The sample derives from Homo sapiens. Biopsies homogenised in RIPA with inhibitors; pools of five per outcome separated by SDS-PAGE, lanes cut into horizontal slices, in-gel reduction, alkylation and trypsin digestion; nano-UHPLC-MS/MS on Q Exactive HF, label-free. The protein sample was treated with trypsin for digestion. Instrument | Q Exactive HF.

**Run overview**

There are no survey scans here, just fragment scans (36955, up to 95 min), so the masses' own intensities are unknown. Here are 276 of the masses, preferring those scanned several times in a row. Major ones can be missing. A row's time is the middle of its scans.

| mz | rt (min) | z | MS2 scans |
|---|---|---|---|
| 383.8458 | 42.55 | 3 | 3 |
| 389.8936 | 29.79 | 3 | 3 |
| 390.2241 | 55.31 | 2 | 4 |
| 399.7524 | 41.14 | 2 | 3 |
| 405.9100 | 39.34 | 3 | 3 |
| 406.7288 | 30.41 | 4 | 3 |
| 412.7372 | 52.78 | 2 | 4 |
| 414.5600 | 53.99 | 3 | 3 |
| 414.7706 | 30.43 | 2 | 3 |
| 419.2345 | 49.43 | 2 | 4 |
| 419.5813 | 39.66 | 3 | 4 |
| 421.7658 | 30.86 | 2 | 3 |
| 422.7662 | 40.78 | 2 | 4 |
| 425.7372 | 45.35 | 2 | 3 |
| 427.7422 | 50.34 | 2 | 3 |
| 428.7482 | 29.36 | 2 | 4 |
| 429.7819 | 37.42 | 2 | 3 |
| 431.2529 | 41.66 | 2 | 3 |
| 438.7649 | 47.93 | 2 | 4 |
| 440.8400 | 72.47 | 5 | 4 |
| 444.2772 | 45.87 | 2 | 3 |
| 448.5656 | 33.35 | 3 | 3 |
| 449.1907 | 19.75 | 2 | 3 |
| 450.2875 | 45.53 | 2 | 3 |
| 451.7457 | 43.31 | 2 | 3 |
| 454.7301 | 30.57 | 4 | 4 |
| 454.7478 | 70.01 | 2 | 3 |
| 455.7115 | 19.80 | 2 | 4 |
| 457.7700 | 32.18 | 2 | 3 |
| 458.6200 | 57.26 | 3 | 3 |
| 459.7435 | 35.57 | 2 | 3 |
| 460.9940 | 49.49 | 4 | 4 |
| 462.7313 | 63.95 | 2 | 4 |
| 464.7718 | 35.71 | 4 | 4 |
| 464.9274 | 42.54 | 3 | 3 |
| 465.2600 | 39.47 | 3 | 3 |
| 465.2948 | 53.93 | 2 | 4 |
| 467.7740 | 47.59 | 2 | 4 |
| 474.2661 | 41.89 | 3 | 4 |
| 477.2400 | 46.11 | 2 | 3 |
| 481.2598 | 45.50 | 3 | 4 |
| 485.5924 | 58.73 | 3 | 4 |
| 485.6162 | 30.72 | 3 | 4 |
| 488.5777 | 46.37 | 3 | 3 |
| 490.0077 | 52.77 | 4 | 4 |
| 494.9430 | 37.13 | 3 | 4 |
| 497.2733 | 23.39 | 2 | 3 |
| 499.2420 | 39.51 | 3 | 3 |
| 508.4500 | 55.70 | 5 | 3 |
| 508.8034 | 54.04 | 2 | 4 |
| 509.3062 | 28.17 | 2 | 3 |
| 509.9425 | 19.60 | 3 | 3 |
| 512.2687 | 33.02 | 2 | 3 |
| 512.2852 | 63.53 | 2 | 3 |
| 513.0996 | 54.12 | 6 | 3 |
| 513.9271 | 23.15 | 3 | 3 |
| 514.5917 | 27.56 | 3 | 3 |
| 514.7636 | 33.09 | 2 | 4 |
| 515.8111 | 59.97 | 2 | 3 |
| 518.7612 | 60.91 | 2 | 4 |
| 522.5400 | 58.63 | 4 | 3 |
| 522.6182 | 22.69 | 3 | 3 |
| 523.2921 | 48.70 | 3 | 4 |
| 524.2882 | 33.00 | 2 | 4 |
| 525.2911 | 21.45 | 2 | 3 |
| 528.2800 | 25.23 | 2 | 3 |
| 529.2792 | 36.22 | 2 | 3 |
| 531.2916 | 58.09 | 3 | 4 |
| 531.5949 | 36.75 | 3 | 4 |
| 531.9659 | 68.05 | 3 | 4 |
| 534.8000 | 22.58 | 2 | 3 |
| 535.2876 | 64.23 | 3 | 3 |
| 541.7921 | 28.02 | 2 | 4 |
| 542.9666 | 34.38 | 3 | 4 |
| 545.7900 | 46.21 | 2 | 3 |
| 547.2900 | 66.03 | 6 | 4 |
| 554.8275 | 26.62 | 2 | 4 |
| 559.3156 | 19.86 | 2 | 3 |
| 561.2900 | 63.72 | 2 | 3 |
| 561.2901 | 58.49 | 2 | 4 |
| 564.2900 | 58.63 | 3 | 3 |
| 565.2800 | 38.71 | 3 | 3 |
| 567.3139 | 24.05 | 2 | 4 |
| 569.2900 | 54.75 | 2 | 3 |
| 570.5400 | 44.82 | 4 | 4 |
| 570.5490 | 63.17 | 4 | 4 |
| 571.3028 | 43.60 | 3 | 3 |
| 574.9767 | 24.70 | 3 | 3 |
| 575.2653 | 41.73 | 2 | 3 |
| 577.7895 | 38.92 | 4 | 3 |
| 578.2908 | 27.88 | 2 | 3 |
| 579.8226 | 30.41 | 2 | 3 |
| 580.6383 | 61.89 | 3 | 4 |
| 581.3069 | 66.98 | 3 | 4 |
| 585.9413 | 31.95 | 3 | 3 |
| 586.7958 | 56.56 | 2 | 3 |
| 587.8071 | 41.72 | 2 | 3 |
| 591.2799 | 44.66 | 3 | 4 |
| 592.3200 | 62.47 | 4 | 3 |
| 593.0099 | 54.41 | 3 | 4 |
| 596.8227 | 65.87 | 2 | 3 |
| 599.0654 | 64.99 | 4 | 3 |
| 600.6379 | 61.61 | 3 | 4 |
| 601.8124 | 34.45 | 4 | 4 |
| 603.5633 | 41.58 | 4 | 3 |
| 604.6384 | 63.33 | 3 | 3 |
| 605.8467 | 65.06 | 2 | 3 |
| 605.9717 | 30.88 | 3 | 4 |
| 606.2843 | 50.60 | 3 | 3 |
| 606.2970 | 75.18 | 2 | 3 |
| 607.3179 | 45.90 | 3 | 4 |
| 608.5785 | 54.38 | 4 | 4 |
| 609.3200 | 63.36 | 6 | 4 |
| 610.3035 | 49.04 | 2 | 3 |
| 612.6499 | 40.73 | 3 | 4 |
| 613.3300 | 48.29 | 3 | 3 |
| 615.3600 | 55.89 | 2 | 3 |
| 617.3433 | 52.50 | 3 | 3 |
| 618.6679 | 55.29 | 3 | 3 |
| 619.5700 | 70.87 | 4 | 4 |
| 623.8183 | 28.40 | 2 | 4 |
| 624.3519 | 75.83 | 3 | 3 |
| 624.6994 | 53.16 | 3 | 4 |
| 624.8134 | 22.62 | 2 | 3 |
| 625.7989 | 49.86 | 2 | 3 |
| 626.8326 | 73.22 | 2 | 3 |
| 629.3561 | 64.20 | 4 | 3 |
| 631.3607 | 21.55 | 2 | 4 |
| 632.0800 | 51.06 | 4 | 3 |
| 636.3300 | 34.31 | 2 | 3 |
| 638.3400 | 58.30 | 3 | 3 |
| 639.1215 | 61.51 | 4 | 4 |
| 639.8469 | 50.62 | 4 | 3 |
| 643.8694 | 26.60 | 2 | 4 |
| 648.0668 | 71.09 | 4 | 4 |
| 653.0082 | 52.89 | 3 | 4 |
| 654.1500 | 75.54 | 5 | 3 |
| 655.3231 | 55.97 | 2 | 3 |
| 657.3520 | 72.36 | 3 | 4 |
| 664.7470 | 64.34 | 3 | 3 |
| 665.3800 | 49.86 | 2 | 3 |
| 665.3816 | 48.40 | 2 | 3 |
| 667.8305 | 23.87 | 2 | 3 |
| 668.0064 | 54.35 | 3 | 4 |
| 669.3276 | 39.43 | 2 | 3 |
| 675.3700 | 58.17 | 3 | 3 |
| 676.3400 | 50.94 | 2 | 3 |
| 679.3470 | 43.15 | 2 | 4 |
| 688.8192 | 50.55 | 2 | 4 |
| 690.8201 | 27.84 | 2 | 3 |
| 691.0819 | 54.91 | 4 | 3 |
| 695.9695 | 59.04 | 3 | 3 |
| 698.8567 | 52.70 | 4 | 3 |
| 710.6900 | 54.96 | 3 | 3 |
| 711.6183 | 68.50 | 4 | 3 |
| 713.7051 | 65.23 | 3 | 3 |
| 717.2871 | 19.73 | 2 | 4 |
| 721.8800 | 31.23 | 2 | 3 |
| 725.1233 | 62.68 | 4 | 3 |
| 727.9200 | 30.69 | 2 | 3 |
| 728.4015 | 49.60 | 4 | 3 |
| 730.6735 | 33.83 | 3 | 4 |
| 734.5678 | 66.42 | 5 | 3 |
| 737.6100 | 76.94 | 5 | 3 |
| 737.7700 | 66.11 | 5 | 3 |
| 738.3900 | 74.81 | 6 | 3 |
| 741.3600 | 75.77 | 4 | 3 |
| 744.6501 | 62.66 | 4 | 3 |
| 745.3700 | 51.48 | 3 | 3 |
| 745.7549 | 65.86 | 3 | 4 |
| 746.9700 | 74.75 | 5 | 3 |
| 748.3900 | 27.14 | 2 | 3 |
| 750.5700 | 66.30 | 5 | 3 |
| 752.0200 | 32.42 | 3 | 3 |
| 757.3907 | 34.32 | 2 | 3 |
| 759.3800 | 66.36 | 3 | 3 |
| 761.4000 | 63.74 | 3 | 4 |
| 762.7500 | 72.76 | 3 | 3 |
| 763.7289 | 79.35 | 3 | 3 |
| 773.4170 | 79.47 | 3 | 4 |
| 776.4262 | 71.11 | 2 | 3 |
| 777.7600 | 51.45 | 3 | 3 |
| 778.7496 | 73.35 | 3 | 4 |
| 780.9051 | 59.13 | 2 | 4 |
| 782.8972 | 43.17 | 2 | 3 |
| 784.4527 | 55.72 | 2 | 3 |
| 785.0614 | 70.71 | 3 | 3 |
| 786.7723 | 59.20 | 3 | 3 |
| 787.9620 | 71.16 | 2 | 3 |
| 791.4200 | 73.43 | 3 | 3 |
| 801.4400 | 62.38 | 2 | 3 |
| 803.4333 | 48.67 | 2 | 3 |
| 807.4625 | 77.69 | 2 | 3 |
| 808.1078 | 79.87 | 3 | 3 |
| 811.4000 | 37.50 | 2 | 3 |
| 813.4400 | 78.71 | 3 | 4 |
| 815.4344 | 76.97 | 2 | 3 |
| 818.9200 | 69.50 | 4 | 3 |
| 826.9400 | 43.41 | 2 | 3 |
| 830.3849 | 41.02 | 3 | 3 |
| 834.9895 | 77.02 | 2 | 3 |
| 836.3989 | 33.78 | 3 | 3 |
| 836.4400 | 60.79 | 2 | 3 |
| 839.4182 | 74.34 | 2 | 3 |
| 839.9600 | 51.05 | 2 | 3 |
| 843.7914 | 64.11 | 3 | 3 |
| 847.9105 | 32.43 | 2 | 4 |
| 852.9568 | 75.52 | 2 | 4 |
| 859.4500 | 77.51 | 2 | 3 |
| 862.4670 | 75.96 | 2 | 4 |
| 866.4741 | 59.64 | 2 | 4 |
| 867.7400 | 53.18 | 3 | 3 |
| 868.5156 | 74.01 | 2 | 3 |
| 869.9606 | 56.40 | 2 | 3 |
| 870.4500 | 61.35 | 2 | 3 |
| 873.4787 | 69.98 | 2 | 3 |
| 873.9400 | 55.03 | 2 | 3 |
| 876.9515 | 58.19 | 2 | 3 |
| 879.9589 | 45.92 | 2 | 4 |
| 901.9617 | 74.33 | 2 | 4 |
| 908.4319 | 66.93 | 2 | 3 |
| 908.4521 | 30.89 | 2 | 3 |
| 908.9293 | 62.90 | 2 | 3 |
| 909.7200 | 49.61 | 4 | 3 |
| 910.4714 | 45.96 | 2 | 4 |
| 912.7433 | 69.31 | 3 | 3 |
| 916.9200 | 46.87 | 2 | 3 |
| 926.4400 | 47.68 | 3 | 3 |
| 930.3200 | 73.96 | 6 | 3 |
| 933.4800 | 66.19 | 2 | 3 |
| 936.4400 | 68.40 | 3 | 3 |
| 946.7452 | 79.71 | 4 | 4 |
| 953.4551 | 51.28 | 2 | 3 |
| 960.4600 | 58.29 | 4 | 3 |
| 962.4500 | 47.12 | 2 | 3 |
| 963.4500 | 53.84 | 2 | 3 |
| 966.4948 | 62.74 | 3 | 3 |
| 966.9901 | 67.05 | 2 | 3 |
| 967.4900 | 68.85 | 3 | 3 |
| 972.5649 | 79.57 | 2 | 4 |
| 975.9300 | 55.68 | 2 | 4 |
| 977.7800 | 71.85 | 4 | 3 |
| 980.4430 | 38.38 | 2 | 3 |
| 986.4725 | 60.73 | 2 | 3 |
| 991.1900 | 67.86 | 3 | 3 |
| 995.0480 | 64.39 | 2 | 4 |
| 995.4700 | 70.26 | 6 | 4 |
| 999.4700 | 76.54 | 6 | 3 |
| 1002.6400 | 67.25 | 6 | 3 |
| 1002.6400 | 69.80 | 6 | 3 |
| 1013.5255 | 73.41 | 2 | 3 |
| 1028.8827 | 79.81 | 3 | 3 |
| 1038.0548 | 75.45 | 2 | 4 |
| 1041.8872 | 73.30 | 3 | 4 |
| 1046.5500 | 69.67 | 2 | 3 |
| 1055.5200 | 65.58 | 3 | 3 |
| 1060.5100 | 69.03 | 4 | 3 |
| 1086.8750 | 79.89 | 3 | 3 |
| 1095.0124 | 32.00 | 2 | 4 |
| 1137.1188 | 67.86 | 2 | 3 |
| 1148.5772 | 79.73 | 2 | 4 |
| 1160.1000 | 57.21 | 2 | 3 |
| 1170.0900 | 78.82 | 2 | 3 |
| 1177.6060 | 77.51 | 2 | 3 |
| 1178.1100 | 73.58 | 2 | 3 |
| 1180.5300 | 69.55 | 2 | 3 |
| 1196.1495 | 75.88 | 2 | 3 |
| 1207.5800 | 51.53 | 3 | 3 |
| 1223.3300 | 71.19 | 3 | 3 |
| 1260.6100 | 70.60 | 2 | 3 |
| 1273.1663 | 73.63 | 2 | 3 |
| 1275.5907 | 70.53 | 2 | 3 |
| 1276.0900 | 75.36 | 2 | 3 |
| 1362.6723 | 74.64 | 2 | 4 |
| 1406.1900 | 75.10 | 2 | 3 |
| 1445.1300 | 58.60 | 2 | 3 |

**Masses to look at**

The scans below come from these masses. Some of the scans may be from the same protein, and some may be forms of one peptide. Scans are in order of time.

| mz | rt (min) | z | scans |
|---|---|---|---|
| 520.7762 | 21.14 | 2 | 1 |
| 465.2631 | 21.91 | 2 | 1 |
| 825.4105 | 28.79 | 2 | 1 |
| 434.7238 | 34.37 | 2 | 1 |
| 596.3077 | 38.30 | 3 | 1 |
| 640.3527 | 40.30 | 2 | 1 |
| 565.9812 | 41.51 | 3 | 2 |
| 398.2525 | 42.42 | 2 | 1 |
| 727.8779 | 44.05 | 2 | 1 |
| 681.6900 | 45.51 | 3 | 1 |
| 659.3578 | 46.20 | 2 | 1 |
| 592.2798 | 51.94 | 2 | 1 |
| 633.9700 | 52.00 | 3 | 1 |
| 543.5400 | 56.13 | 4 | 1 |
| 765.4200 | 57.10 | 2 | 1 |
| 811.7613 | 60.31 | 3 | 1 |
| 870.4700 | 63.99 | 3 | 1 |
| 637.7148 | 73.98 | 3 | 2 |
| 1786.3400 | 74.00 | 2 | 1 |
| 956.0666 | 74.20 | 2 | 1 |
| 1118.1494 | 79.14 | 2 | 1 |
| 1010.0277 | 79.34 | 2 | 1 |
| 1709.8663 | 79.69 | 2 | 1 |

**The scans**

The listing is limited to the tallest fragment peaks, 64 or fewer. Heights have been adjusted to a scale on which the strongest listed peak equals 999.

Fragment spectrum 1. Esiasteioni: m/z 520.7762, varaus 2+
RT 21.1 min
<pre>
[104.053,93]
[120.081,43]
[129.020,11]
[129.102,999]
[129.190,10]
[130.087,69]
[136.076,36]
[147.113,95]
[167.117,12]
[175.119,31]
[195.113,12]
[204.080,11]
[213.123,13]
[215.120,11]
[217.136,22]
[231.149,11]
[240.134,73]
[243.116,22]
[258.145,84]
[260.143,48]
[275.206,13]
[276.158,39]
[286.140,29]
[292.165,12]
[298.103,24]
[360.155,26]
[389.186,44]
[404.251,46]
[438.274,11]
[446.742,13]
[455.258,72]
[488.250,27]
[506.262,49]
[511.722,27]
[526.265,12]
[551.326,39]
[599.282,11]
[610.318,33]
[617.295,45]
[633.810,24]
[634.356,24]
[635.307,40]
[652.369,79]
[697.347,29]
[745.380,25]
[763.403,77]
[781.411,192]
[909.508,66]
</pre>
Peak identities:
147.113  y1 +K
276.158  y2 +E
404.251  y3 +K
551.326  y4 +F
652.369  y5 +T
781.411  y6 +E
909.508  y7 +K
455.258  y7^2+
260.143  b2 +MK
389.186  b3 +E
129.102  y1-H2O
130.087  y1-NH3
258.145  y2-H2O
634.356  y5-H2O
763.403  y6-H2O
446.742  y7-NH3^2+
243.116  b2-NH3
506.262  int. KETF
104.053  imm. M
120.081  imm. F
ID: MKETFKEK
Probability: 99%
Source protein: Peroxisomal trans-2-enoyl-CoA reductase (PECR, Q9BY49)

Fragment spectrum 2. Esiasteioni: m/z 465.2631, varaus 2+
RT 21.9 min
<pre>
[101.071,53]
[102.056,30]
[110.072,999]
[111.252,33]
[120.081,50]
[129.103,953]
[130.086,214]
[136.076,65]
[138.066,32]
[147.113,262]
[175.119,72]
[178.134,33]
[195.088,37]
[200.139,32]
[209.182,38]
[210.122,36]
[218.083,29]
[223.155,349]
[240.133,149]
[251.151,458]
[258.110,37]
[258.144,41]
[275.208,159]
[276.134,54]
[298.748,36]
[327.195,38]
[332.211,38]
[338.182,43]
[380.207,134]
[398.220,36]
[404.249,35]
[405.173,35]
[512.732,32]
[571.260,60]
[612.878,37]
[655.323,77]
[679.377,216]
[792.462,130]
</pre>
Peak identities:
147.113  y1 +K
275.208  y2 +K
404.249  y3 +E
679.377  y5 +FQ
792.462  y6 +L
251.151  b2 +HL
398.220  b3 +F
655.323  b5 +QE
129.103  y1-H2O
130.086  y1-NH3
258.144  y4-NH3^2+
380.207  b3-H2O
223.155  a2
258.110  int. QE
276.134  int. FQ
101.071  imm. Q
102.056  imm. E
110.072  imm. H
120.081  imm. F
ID: HLFQEKK
Probability: 99%
Source protein: 3-mercaptopyruvate sulfurtransferase (MPST, P25325)

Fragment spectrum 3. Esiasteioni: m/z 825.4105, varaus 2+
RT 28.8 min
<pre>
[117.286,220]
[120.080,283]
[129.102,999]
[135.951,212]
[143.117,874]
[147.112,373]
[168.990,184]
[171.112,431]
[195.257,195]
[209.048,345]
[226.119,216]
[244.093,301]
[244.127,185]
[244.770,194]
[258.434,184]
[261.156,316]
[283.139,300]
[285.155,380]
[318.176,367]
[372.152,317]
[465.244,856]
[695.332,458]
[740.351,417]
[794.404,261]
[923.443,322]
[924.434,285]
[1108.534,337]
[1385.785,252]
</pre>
Peak identities:
147.112  y1 +K
261.156  y2 +N
318.176  y3 +G
465.244  y4 +F
695.332  y6 +TE
794.404  y7 +V
923.443  y8 +E
740.351  y13^2+
171.112  b2 +AV
285.155  b3 +N
129.102  y1-H2O
244.127  y2-NH3
143.117  a2
244.093  int. NE
372.152  int. NEQ
120.080  imm. F
ID: AVNEQGKEVTEFGNK
Probability: 99%
Source protein: Prostaglandin E synthase 2 (PTGES2, Q9H7Z7)

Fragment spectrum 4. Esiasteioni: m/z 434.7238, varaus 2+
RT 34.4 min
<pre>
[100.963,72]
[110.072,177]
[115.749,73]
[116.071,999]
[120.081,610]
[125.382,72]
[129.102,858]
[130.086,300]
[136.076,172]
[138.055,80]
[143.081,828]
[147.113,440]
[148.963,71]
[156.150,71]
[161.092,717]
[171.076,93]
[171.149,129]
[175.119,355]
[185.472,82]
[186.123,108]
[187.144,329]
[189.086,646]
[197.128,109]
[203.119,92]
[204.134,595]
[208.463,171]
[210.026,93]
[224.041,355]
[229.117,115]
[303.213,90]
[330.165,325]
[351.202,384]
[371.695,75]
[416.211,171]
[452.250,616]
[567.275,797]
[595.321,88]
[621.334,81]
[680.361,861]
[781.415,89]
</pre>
Peak identities:
147.113  y1 +K
204.134  y2 +G
351.202  y3 +F
452.250  y4 +T
567.275  y5 +D
680.361  y6 +L
781.415  y7 +T
189.086  b2 +ST
129.102  y1-H2O
130.086  y1-NH3
186.123  y2-H2O
171.076  b2-H2O
161.092  a2
229.117  int. LD
330.165  int. TLD
120.081  imm. F
ID: STLDTFGK
Probability: 99%
Source protein: Peroxisomal trans-2-enoyl-CoA reductase (PECR, Q9BY49)

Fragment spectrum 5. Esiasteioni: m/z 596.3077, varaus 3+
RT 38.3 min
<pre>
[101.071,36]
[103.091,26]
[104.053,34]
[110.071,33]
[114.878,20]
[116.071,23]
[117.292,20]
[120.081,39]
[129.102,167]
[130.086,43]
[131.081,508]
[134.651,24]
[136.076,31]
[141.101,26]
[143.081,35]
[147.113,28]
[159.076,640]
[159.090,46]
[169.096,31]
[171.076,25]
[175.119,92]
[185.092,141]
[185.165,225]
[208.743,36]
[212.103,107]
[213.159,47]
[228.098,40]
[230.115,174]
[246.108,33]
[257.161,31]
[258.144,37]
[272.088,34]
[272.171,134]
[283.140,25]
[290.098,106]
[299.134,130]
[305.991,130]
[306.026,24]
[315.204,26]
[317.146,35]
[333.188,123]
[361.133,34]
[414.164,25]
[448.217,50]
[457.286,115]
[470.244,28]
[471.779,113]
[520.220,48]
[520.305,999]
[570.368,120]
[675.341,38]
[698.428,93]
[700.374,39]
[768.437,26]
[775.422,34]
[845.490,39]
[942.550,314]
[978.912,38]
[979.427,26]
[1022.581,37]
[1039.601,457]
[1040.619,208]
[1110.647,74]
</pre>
Peak identities:
175.119  y1 +R
272.171  y2 +P
457.286  y4 +GK
570.368  y5 +L
698.428  y6 +Q
845.490  y7 +F
942.550  y8 +P
471.779  y8^2+
1039.601  y9 +P
520.305  y9^2+
1110.647  y10 +A
700.374  y13^2+ +SSD
159.076  b2 +SA
230.115  b3 +A
317.146  b4 +S
1022.581  y9-NH3
212.103  b3-H2O
299.134  b4-H2O
131.081  a2
141.101  int. AP-CO
143.081  int. AA
169.096  int. AP
228.098  int. SAS-H2O
246.108  int. SAS
272.088  int. SSD-H2O
290.098  int. SSD
361.133  int. ASSD
101.071  imm. Q
120.081  imm. F
ID: SAASASSDAPPFQLGKPR
Probability: 99%
Source protein: Sideroflexin-5 (SFXN5, Q8TD22)

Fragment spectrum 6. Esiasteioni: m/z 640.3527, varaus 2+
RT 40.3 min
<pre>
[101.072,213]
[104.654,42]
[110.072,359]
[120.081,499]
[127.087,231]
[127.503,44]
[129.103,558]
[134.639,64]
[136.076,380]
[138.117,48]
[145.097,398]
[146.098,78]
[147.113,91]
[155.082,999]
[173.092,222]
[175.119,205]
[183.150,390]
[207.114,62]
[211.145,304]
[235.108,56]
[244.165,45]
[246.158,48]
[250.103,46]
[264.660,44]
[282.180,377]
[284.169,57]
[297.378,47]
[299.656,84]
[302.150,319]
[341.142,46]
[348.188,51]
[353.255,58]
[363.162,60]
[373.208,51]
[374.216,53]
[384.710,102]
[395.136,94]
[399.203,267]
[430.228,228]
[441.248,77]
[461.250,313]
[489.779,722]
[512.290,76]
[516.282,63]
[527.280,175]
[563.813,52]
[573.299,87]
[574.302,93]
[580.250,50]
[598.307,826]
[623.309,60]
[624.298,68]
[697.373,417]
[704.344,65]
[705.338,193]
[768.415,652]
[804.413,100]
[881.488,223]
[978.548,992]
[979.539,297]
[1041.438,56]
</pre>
Peak identities:
175.119  y1 +R
246.158  y2 +A
374.216  y4 +GA
461.250  y5 +S
598.307  y6 +H
299.656  y6^2+
697.373  y7 +V
768.415  y8 +A
384.710  y8^2+
881.488  y9 +L
441.248  y9^2+
978.548  y10 +P
489.779  y10^2+
155.082  b2 +[Delta:H(2)C(2)]-AG
302.150  b3 +F
399.203  b4 +P
512.290  b5 +L
127.087  a2
183.150  int. PL-CO
211.145  int. PL
282.180  int. PLA
110.072  imm. H
120.081  imm. F
ID: [Delta:H(2)C(2)]-AGFPLAVHSGAAR
Probability: 85%
Next best: anything else (confidence 15%)
Source protein: Peroxisomal trans-2-enoyl-CoA reductase (PECR, Q9BY49)

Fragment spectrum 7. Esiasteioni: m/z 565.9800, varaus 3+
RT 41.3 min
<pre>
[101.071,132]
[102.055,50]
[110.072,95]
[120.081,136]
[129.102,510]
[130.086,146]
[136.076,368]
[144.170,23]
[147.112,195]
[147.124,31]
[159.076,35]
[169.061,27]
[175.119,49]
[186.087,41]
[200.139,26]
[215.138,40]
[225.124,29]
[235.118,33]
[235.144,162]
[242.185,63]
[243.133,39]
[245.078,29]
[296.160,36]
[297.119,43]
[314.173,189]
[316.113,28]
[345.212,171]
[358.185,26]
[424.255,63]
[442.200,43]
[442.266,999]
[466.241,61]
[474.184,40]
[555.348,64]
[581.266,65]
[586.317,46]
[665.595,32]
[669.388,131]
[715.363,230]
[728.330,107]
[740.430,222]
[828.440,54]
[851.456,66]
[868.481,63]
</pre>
Peak identities:
147.112  y1 +K
345.212  y3 +PT
442.266  y4 +P
555.348  y5 +L
669.388  y6 +N
740.430  y7 +A
868.481  y8 +Q
242.185  b2 +LK
586.317  b6
715.363  b7 +E
358.185  b7^2+
828.440  b8 +L
129.102  y1-H2O
130.086  y1-NH3
424.255  y4-H2O
851.456  y8-NH3
159.076  int. SA
186.087  int. AN
215.138  int. EL-CO
225.124  int. EL-H2O
243.133  int. EL
245.078  int. DE
296.160  int. PPT
316.113  int. ADE
101.071  imm. Q
102.055  imm. E
ID: LKSAADELQANLPPTK
Probability: 99%
Source protein: Peroxisomal trans-2-enoyl-CoA reductase (PECR, Q9BY49)

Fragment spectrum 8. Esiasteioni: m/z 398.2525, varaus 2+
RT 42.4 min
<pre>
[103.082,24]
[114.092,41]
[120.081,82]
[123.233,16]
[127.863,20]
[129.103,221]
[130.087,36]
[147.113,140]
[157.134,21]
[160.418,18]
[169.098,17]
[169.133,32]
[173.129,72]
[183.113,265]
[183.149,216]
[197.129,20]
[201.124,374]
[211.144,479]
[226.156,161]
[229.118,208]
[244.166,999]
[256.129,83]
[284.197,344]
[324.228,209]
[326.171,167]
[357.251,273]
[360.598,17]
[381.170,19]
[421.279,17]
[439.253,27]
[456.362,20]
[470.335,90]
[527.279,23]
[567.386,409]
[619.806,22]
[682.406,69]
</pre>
Peak identities:
147.113  y1 +K
244.166  y2 +P
357.251  y3 +L
470.335  y4 +L
567.386  y5 +P
284.197  y5^2+
229.118  b2 +ID
326.171  b3 +P
439.253  b4 +L
129.103  y1-H2O
130.087  y1-NH3
226.156  y2-H2O
201.124  a2
183.149  int. PL-CO
211.144  int. PL
324.228  int. PLL
421.279  int. PLLP
ID: IDPLLPK
Probability: 99%
Source protein: Large ribosomal subunit protein uL1m (MRPL1, Q9BYD6)

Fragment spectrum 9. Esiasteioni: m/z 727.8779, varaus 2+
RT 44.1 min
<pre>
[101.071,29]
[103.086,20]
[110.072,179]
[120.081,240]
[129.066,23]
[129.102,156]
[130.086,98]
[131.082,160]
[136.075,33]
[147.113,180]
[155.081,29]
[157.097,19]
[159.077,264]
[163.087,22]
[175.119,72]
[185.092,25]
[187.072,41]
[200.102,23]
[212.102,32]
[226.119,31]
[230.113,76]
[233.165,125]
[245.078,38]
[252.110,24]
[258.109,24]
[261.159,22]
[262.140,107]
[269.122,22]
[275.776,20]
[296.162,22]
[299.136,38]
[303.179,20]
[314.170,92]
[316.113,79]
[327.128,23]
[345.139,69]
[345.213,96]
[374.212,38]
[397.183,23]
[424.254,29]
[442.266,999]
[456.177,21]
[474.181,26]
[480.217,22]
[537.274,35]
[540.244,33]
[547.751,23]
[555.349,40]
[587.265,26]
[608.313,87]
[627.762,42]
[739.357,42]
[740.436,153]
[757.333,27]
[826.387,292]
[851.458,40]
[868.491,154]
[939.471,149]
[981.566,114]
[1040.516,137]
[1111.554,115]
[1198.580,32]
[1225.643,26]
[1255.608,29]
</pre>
Against scan 7, this peptide measures about 241.18 Da lighter. The peaks in common include that scan's y1, y3, y4, y5, y7 and y8. Shifted by that mass: that scan's b6 to 345.139 (b4 here), b7 to 474.181 (b5 here), b8 to 587.265 (b6 here).
Peak identities:
147.113  y1 +K
345.213  y3 +PT
442.266  y4 +P
555.349  y5 +L
740.436  y7 +AN
868.491  y8 +Q
981.566  y9 +L
1225.643  y11 +DE
159.077  b2 +SA
230.113  b3 +A
345.139  b4 +D
474.181  b5 +E
587.265  b6 +L
129.102  y1-H2O
130.086  y1-NH3
424.254  y4-H2O
851.458  y8-NH3
212.102  b3-H2O
327.128  b4-H2O
456.177  b5-H2O
131.082  a2
187.072  int. AD
200.102  int. QA
245.078  int. DE
258.109  int. AAD
296.162  int. PPT
316.113  int. ADE
101.071  imm. Q
ID: SAADELQANLPPTK
Probability: 99%
Source protein: Peroxisomal trans-2-enoyl-CoA reductase (PECR, Q9BY49)

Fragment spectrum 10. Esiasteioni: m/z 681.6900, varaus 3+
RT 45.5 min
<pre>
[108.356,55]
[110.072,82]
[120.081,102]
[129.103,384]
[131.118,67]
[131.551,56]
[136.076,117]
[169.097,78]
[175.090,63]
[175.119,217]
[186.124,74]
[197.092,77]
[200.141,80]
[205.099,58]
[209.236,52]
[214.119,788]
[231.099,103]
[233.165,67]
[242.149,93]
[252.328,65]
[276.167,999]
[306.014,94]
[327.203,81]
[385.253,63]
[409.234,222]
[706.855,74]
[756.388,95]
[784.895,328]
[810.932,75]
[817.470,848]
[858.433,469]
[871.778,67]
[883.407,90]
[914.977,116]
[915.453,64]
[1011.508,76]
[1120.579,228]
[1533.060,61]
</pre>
Peak identities:
175.119  y1 +R
276.167  y2 +T
883.407  y7
1011.508  y8 +K
706.855  y12^2+
756.388  y13^2+ +V
784.895  y14^2+ +G
858.433  y15^2+ +F
914.977  y16^2+ +I
214.119  b2 +VN
327.203  b3 +I
197.092  b2-NH3
186.124  a2
205.099  int. FG
120.081  imm. F
136.076  imm. Y
ID: VNIFGVESGKKEYSLDTR with an M+1 precursor
Probability: 99%
Source protein: Superkiller complex protein 8 (SKIC8, Q9GZS3)

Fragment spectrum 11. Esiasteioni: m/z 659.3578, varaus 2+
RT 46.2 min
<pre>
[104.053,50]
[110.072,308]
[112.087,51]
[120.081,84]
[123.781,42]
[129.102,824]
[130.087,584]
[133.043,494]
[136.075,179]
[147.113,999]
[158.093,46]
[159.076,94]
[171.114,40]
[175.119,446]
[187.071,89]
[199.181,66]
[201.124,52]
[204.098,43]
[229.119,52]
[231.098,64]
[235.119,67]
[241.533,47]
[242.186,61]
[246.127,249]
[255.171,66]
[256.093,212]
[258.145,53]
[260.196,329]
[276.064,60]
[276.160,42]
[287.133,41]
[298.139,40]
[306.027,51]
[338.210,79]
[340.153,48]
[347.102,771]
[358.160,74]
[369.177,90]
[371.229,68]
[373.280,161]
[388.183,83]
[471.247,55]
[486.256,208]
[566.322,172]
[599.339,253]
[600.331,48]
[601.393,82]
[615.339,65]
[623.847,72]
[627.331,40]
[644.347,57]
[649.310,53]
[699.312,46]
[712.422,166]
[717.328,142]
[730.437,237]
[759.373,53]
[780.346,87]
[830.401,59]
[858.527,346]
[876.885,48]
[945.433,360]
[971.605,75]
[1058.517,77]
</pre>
Peak identities:
147.113  y1 +K
260.196  y2 +L
373.280  y3 +L
601.393  y5 +ID
730.437  y6 +E
858.527  y7 +K
971.605  y8 +I
566.322  y9^2+ +C[Carbamidomethyl]
187.071  b2 +AD
347.102  b3 +C[Carbamidomethyl]
717.328  b6 +IKE
830.401  b7 +I
945.433  b8 +D
1058.517  b9 +L
129.102  y1-H2O
130.087  y1-NH3
242.186  y2-H2O
712.422  y6-H2O
699.312  b6-H2O
159.076  a2
201.124  int. ID-CO
229.119  int. ID
258.145  int. KE
276.064  int. DC[Carbamidomethyl]
340.153  int. EID-H2O
358.160  int. EID
371.229  int. IKE
471.247  int. EIDL
486.256  int. KEID
133.043  imm. C(cam)
ID: ADC[Carbamidomethyl]IKEIDLLK
Probability: 99%
Source protein: Serine/threonine-protein kinase Nek7 (NEK7, Q8TDX7)

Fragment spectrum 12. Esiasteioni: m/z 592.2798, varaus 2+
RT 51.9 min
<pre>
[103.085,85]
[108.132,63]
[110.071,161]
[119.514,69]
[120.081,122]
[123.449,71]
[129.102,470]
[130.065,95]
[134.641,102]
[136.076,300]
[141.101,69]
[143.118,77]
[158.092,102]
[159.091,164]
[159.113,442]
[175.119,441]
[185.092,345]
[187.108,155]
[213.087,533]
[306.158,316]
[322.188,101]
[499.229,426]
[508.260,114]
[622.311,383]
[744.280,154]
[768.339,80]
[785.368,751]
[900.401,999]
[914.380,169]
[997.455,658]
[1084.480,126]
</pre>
Peak identities:
175.119  y1 +R
322.188  y2 +F
508.260  y3 +W
622.311  y4 +N
785.368  y5 +Y
900.401  y6 +D
997.455  y7 +P
499.229  y7^2+
1084.480  y8 +S
187.108  b2 +VS
158.092  y1-NH3
768.339  y5-NH3
159.113  a2
185.092  int. SP
213.087  int. PD
120.081  imm. F
136.076  imm. Y
159.091  imm. W
ID: VSPDYNWFR
Probability: 99%
Source protein: Maspardin (SPG21, Q9NZD8)

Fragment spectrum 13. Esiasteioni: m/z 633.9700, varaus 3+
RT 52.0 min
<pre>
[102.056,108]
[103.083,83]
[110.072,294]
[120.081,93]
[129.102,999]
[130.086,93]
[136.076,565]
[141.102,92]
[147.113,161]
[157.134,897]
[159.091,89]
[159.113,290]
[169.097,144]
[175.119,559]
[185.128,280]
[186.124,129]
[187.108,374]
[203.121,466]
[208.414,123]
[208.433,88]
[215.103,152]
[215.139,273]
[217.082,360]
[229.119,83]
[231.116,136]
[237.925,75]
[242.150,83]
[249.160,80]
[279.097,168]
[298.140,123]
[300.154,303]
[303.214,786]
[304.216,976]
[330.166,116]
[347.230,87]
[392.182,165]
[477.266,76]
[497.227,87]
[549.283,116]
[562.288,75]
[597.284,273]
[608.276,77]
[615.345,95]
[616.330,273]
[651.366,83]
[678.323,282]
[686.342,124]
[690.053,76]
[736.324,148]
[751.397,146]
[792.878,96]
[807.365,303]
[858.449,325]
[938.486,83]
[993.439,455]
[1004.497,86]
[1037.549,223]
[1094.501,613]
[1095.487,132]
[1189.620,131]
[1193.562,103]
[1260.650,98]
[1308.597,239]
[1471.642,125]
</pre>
Peak identities:
147.113  y1 +K
549.283  y4 +MRD
678.323  y5 +E
807.365  y6 +E
993.439  y7 +W
497.227  y7^2+
1094.501  y8 +T
1193.562  y9 +V
597.284  y9^2+
1308.597  y10 +D
1471.642  y11 +Y
736.324  y11^2+
792.878  y12^2+ +L
187.108  b2 +VS
129.102  y1-H2O
130.086  y1-NH3
169.097  b2-H2O
298.140  b3-H2O
159.113  a2
330.166  int. SEL
392.182  int. LYD
102.056  imm. E
136.076  imm. Y
159.091  imm. W
ID: VSELYDVTWEEMRDK
Probability: 90%
Source protein: ER membrane protein complex subunit 2 (EMC2, Q15006)

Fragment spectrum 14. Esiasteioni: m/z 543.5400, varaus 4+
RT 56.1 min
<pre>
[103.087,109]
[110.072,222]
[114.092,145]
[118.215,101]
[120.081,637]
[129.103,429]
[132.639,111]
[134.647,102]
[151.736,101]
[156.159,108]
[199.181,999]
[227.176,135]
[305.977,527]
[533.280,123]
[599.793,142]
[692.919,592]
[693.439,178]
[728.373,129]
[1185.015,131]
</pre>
Peak identities:
599.793  y10^2+
728.373  y13^2+ +ASV
227.176  b2 +LI
199.181  a2
110.072  imm. H
120.081  imm. F
ID: LIIDFLASVHNTDNNKKLD with an M+1 precursor
Probability: 55%
Next best: anything else (confidence 45%)
Source protein: Monoacylglycerol lipase ABHD6 (ABHD6, Q9BV23), if the peptide is right

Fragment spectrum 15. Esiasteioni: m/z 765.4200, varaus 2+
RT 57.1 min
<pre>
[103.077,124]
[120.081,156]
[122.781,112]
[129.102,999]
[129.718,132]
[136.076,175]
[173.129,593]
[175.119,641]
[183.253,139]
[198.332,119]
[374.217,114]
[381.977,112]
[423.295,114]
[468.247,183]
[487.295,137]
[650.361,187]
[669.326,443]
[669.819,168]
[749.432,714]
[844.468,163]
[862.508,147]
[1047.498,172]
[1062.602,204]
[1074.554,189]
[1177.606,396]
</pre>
Peak identities:
175.119  y1 +R
374.217  y3 +AQ
487.295  y4 +L
650.361  y5 +Y
749.432  y6 +V
862.508  y7 +I
1062.602  y9 +EA
1177.606  y10 +D
468.247  b4
136.076  imm. Y
ID: [Gln->pyro-Glu]-QLKDEAIVYLAQR
Probability: 99%
Source protein: F-box/LRR-repeat protein 15 (FBXL15, Q9H469)

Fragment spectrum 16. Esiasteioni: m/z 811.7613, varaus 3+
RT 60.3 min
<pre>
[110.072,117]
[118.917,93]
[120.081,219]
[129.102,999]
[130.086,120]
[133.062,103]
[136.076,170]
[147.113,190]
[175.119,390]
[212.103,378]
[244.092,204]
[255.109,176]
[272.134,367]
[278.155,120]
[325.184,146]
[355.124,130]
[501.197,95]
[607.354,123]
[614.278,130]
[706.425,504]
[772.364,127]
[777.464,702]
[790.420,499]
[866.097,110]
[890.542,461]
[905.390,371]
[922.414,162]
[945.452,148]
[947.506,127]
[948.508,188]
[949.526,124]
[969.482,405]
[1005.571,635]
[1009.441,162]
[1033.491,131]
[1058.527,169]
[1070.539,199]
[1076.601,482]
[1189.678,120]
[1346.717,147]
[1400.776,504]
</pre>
Peak identities:
175.119  y1 +R
607.354  y5
706.425  y6 +V
777.464  y7 +A
890.542  y8 +L
1005.571  y9 +D
1076.601  y10 +A
1189.678  y11 +L
1400.776  y13 +PN
272.134  b2 +DR
905.390  b8
1033.491  b9 +K
772.364  b14^2+
255.109  b2-NH3
969.482  b9-CH4SO
614.278  b11-NH3^2+
212.103  int. PN
325.184  int. PNL
120.081  imm. F
136.076  imm. Y
ID: DRPFM[Oxidation]GGQKPNLADLAVYGVLR
Probability: 99%
Source protein: Prostaglandin E synthase 2 (PTGES2, Q9H7Z7)

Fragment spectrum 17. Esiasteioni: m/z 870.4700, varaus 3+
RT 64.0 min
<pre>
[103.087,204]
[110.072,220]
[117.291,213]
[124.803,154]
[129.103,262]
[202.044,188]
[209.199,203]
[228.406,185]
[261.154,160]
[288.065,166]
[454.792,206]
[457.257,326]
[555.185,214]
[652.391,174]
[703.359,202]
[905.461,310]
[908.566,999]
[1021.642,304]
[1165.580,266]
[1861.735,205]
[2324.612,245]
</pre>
Peak identities:
261.154  y2 +NK
905.461  y8
1165.580  y10 +PY
129.103  b2^2+ +KK
ID: KKNVEPFTSVLSLPYPFASEINK with an M+1 precursor
Probability: 35%
Next best: KKN[Deamidated]VEPFTSVLSLPYPFASEINK (confidence 25%); anything else (confidence 40%)
Deamidation and a 13C precursor both add about 1 Da.
Source protein: Large ribosomal subunit protein uL1m (MRPL1, Q9BYD6), if the peptide is right

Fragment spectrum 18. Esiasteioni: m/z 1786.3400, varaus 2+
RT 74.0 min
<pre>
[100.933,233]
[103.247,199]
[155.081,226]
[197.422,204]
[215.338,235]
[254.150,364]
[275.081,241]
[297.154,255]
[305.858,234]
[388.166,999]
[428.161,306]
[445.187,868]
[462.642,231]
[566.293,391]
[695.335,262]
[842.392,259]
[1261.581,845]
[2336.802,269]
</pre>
Peak identities:
566.293  y5
695.335  y6 +E
1261.581  y11
388.166  b3 +INC[Carbamidomethyl]
155.081  int. PG
254.150  int. PGV
275.081  int. NC[Carbamidomethyl]
445.187  int. NC[Carbamidomethyl]VA
ID: INC[Carbamidomethyl]VAPGVIYSQTAVENYGSWGQSFFEGSFQK with an M+1 precursor
Probability: 55%
Next best: anything else (confidence 45%)
Source protein: Peroxisomal trans-2-enoyl-CoA reductase (PECR, Q9BY49), if the peptide is right

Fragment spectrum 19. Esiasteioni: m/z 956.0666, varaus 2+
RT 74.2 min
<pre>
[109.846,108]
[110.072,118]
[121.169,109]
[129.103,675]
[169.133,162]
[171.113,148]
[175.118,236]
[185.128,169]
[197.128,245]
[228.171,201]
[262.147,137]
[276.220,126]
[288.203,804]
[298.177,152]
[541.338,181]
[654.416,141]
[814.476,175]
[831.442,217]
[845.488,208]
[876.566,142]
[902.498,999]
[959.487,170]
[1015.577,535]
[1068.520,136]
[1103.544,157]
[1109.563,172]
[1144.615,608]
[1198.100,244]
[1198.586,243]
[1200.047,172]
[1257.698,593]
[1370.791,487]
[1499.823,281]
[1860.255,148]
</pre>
Peak identities:
175.118  y1 +R
262.147  y2 +S
845.488  y8
902.498  y9 +G
1015.577  y10 +L
1144.615  y11 +E
1257.698  y12 +L
1370.791  y13 +L
1499.823  y14 +E
814.476  y15^2+ +K
185.128  b2 +AI
541.338  b5 +VKE
654.416  b6 +L
171.113  int. LG
228.171  int. VK
ID: AIVKELLELGSNVVIASR
Probability: 99%
Source protein: Peroxisomal trans-2-enoyl-CoA reductase (PECR, Q9BY49)

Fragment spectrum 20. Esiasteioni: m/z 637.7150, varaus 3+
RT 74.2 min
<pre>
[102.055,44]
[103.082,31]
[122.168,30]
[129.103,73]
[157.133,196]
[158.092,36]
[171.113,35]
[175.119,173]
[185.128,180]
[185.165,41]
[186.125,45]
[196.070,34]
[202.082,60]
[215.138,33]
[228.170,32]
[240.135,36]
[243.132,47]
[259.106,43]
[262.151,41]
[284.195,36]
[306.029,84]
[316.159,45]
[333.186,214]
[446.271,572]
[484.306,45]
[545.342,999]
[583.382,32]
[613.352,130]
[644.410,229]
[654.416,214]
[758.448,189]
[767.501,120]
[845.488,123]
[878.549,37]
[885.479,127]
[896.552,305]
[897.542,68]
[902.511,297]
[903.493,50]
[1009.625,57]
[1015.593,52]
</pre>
The same neutral mass as scan 19, in a different charge state and at about the same time. Recurring here: scan 19's b2, b6, y1, y2, y8, y9 and y10.
Peak identities:
175.119  y1 +R
262.151  y2 +S
333.186  y3 +A
446.271  y4 +I
545.342  y5 +V
644.410  y6 +V
758.448  y7 +N
845.488  y8 +S
902.511  y9 +G
1015.593  y10 +L
185.128  b2 +AI
284.195  b3 +V
654.416  b6 +KEL
767.501  b7 +L
896.552  b8 +E
1009.625  b9 +L
158.092  y1-NH3
316.159  y3-NH3
885.479  y9-NH3
878.549  b8-H2O
157.133  a2
171.113  int. LG
202.082  int. SN
215.138  int. EL-CO
228.170  int. VK
243.132  int. EL
259.106  int. GSN
102.055  imm. E
ID: AIVKELLELGSNVVIASR
Probability: 99%
Source protein: Peroxisomal trans-2-enoyl-CoA reductase (PECR, Q9BY49)

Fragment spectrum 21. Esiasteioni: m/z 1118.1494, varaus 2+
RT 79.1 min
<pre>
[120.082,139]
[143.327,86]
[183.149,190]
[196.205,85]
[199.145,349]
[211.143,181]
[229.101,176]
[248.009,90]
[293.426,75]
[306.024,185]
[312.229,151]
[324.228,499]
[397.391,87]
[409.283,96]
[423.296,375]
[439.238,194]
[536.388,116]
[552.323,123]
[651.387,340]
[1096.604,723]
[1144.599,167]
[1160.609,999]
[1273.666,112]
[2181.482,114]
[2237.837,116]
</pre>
Peak identities:
1160.609  y10
199.145  b2 +VV
312.229  b3 +L
409.283  b4 +P
1096.604  y10-CH4SO
324.228  int. PIL
423.296  int. PILV
439.238  int. LPMP
552.323  int. PMPIL
651.387  int. PMPILV
ID: VVLPMPILVLPPIVM[Oxidation]SMLEK
Probability: 50%
Next best: VVLPMPILVLPPIVMSM[Oxidation]LEK (confidence 35%)
The fragments leave the site open.
Source protein: Sideroflexin-5 (SFXN5, Q8TD22)

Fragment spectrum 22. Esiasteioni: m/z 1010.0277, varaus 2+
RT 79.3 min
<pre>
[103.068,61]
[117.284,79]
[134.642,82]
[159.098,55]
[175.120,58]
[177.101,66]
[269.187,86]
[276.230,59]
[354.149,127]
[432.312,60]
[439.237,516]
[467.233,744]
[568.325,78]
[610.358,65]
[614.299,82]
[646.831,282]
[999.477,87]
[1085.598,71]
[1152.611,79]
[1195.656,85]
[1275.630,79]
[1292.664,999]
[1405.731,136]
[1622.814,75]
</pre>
Peak identities:
175.120  y1 +R
568.325  y4 +VFF
999.477  y9
1292.664  y12 +PPV
646.831  y12^2+
1405.731  y13 +L
354.149  b3 +C[Pyro-carbamidomethyl]PL
467.233  b4 +I
614.299  b5 +F
1275.630  y12-NH3
439.237  a4
ID: C[Pyro-carbamidomethyl]PLIFLPPVSGTADVFFR
Probability: 40%
Next best: anything else (confidence 60%)
Source protein: Maspardin (SPG21, Q9NZD8), if the peptide is right

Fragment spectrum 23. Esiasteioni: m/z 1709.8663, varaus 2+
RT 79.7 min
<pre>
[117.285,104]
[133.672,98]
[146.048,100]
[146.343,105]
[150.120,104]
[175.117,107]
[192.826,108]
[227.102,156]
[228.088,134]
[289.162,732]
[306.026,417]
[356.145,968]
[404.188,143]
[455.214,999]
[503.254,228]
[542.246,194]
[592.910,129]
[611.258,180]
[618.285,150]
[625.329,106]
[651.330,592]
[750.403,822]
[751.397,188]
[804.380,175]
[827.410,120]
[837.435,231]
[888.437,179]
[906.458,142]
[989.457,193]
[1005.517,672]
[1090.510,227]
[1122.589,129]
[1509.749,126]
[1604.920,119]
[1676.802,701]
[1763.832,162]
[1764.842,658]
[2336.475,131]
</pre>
Peak identities:
175.117  y1 +R
289.162  y3 +GG
404.188  y4 +D
503.254  y5 +V
618.285  y6 +D
804.380  y8 +SV
989.457  y10 +GQ
1090.510  y11 +T
1676.802  y17
1763.832  y18 +S
651.330  b6
750.403  b7 +V
837.435  b8 +S
1122.589  b11 +SVV
906.458  b9-H2O
1005.517  b10-H2O
227.102  int. PE
356.145  int. PEE
455.214  int. VPEE
542.246  int. PEEVS
ID: [Delta:H(2)C(2)]-IGVPEEVSSVVC[Carbamidomethyl]FLLSPAASFITGQSVDVDGGR
Probability: 40%
Next best: anything else (confidence 60%)
Source protein: Peroxisomal trans-2-enoyl-CoA reductase (PECR, Q9BY49), if the peptide is right

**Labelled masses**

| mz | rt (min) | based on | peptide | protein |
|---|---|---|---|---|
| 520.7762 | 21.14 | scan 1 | MKETFKEK | PECR |
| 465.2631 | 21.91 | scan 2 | HLFQEKK | MPST |
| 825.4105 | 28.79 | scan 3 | AVNEQGKEVTEFGNK | PTGES2 |
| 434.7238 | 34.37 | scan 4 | STLDTFGK | PECR |
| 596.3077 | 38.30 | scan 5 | SAASASSDAPPFQLGKPR | SFXN5 |
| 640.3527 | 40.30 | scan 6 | [Delta:H(2)C(2)]-AGFPLAVHSGAAR | PECR |
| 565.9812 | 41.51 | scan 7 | LKSAADELQANLPPTK | PECR |
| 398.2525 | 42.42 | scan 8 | IDPLLPK | MRPL1 |
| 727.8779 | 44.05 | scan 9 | SAADELQANLPPTK | PECR |
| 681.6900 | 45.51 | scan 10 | VNIFGVESGKKEYSLDTR with an M+1 precursor | SKIC8 |
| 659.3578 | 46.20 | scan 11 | ADC[Carbamidomethyl]IKEIDLLK | NEK7 |
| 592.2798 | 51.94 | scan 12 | VSPDYNWFR | SPG21 |
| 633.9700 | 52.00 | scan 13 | VSELYDVTWEEMRDK | EMC2 |
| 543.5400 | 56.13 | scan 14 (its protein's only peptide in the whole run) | LIIDFLASVHNTDNNKKLD with an M+1 precursor (uncertain) | ABHD6, if the peptide is right (rests on one peptide) |
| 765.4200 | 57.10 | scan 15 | [Gln->pyro-Glu]-QLKDEAIVYLAQR | FBXL15 |
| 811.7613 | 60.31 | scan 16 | DRPFM[Oxidation]GGQKPNLADLAVYGVLR | PTGES2 |
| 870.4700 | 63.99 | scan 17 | KKNVEPFTSVLSLPYPFASEINK with an M+1 precursor (only a guess) | MRPL1, if the peptide is right |
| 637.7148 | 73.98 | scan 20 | AIVKELLELGSNVVIASR | PECR |
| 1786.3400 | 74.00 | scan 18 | INC[Carbamidomethyl]VAPGVIYSQTAVENYGSWGQSFFEGSFQK with an M+1 precursor (uncertain) | PECR, if the peptide is right |
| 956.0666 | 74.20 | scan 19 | AIVKELLELGSNVVIASR | PECR |
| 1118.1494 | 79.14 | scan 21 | VVLPMPILVLPPIVM[Oxidation]SMLEK (site uncertain) | SFXN5 |
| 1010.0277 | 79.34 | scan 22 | C[Pyro-carbamidomethyl]PLIFLPPVSGTADVFFR (only a guess) | SPG21, if the peptide is right |
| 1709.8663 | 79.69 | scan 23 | [Delta:H(2)C(2)]-IGVPEEVSSVVC[Carbamidomethyl]FLLSPAASFITGQSVDVDGGR (only a guess) | PECR, if the peptide is right |

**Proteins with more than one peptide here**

- Scans 1, 4, 6, 7, 9, 19 and 20: 6 peptides of Peroxisomal trans-2-enoyl-CoA reductase (PECR, Q9BY49). These scans cover residues 33-50, 55-70, 93-100, 163-175 and 293-300 of its 303 residues. Scans 18 and 23 may belong here too.
- Scans 3 and 16: 2 peptides of Prostaglandin E synthase 2 (PTGES2, Q9H7Z7). These scans cover residues 194-208 and 321-342 of its 377 residues.
- Scans 5 and 21: 2 peptides of Sideroflexin-5 (SFXN5, Q8TD22). These scans cover residues 14-31 and 257-276 of its 340 residues.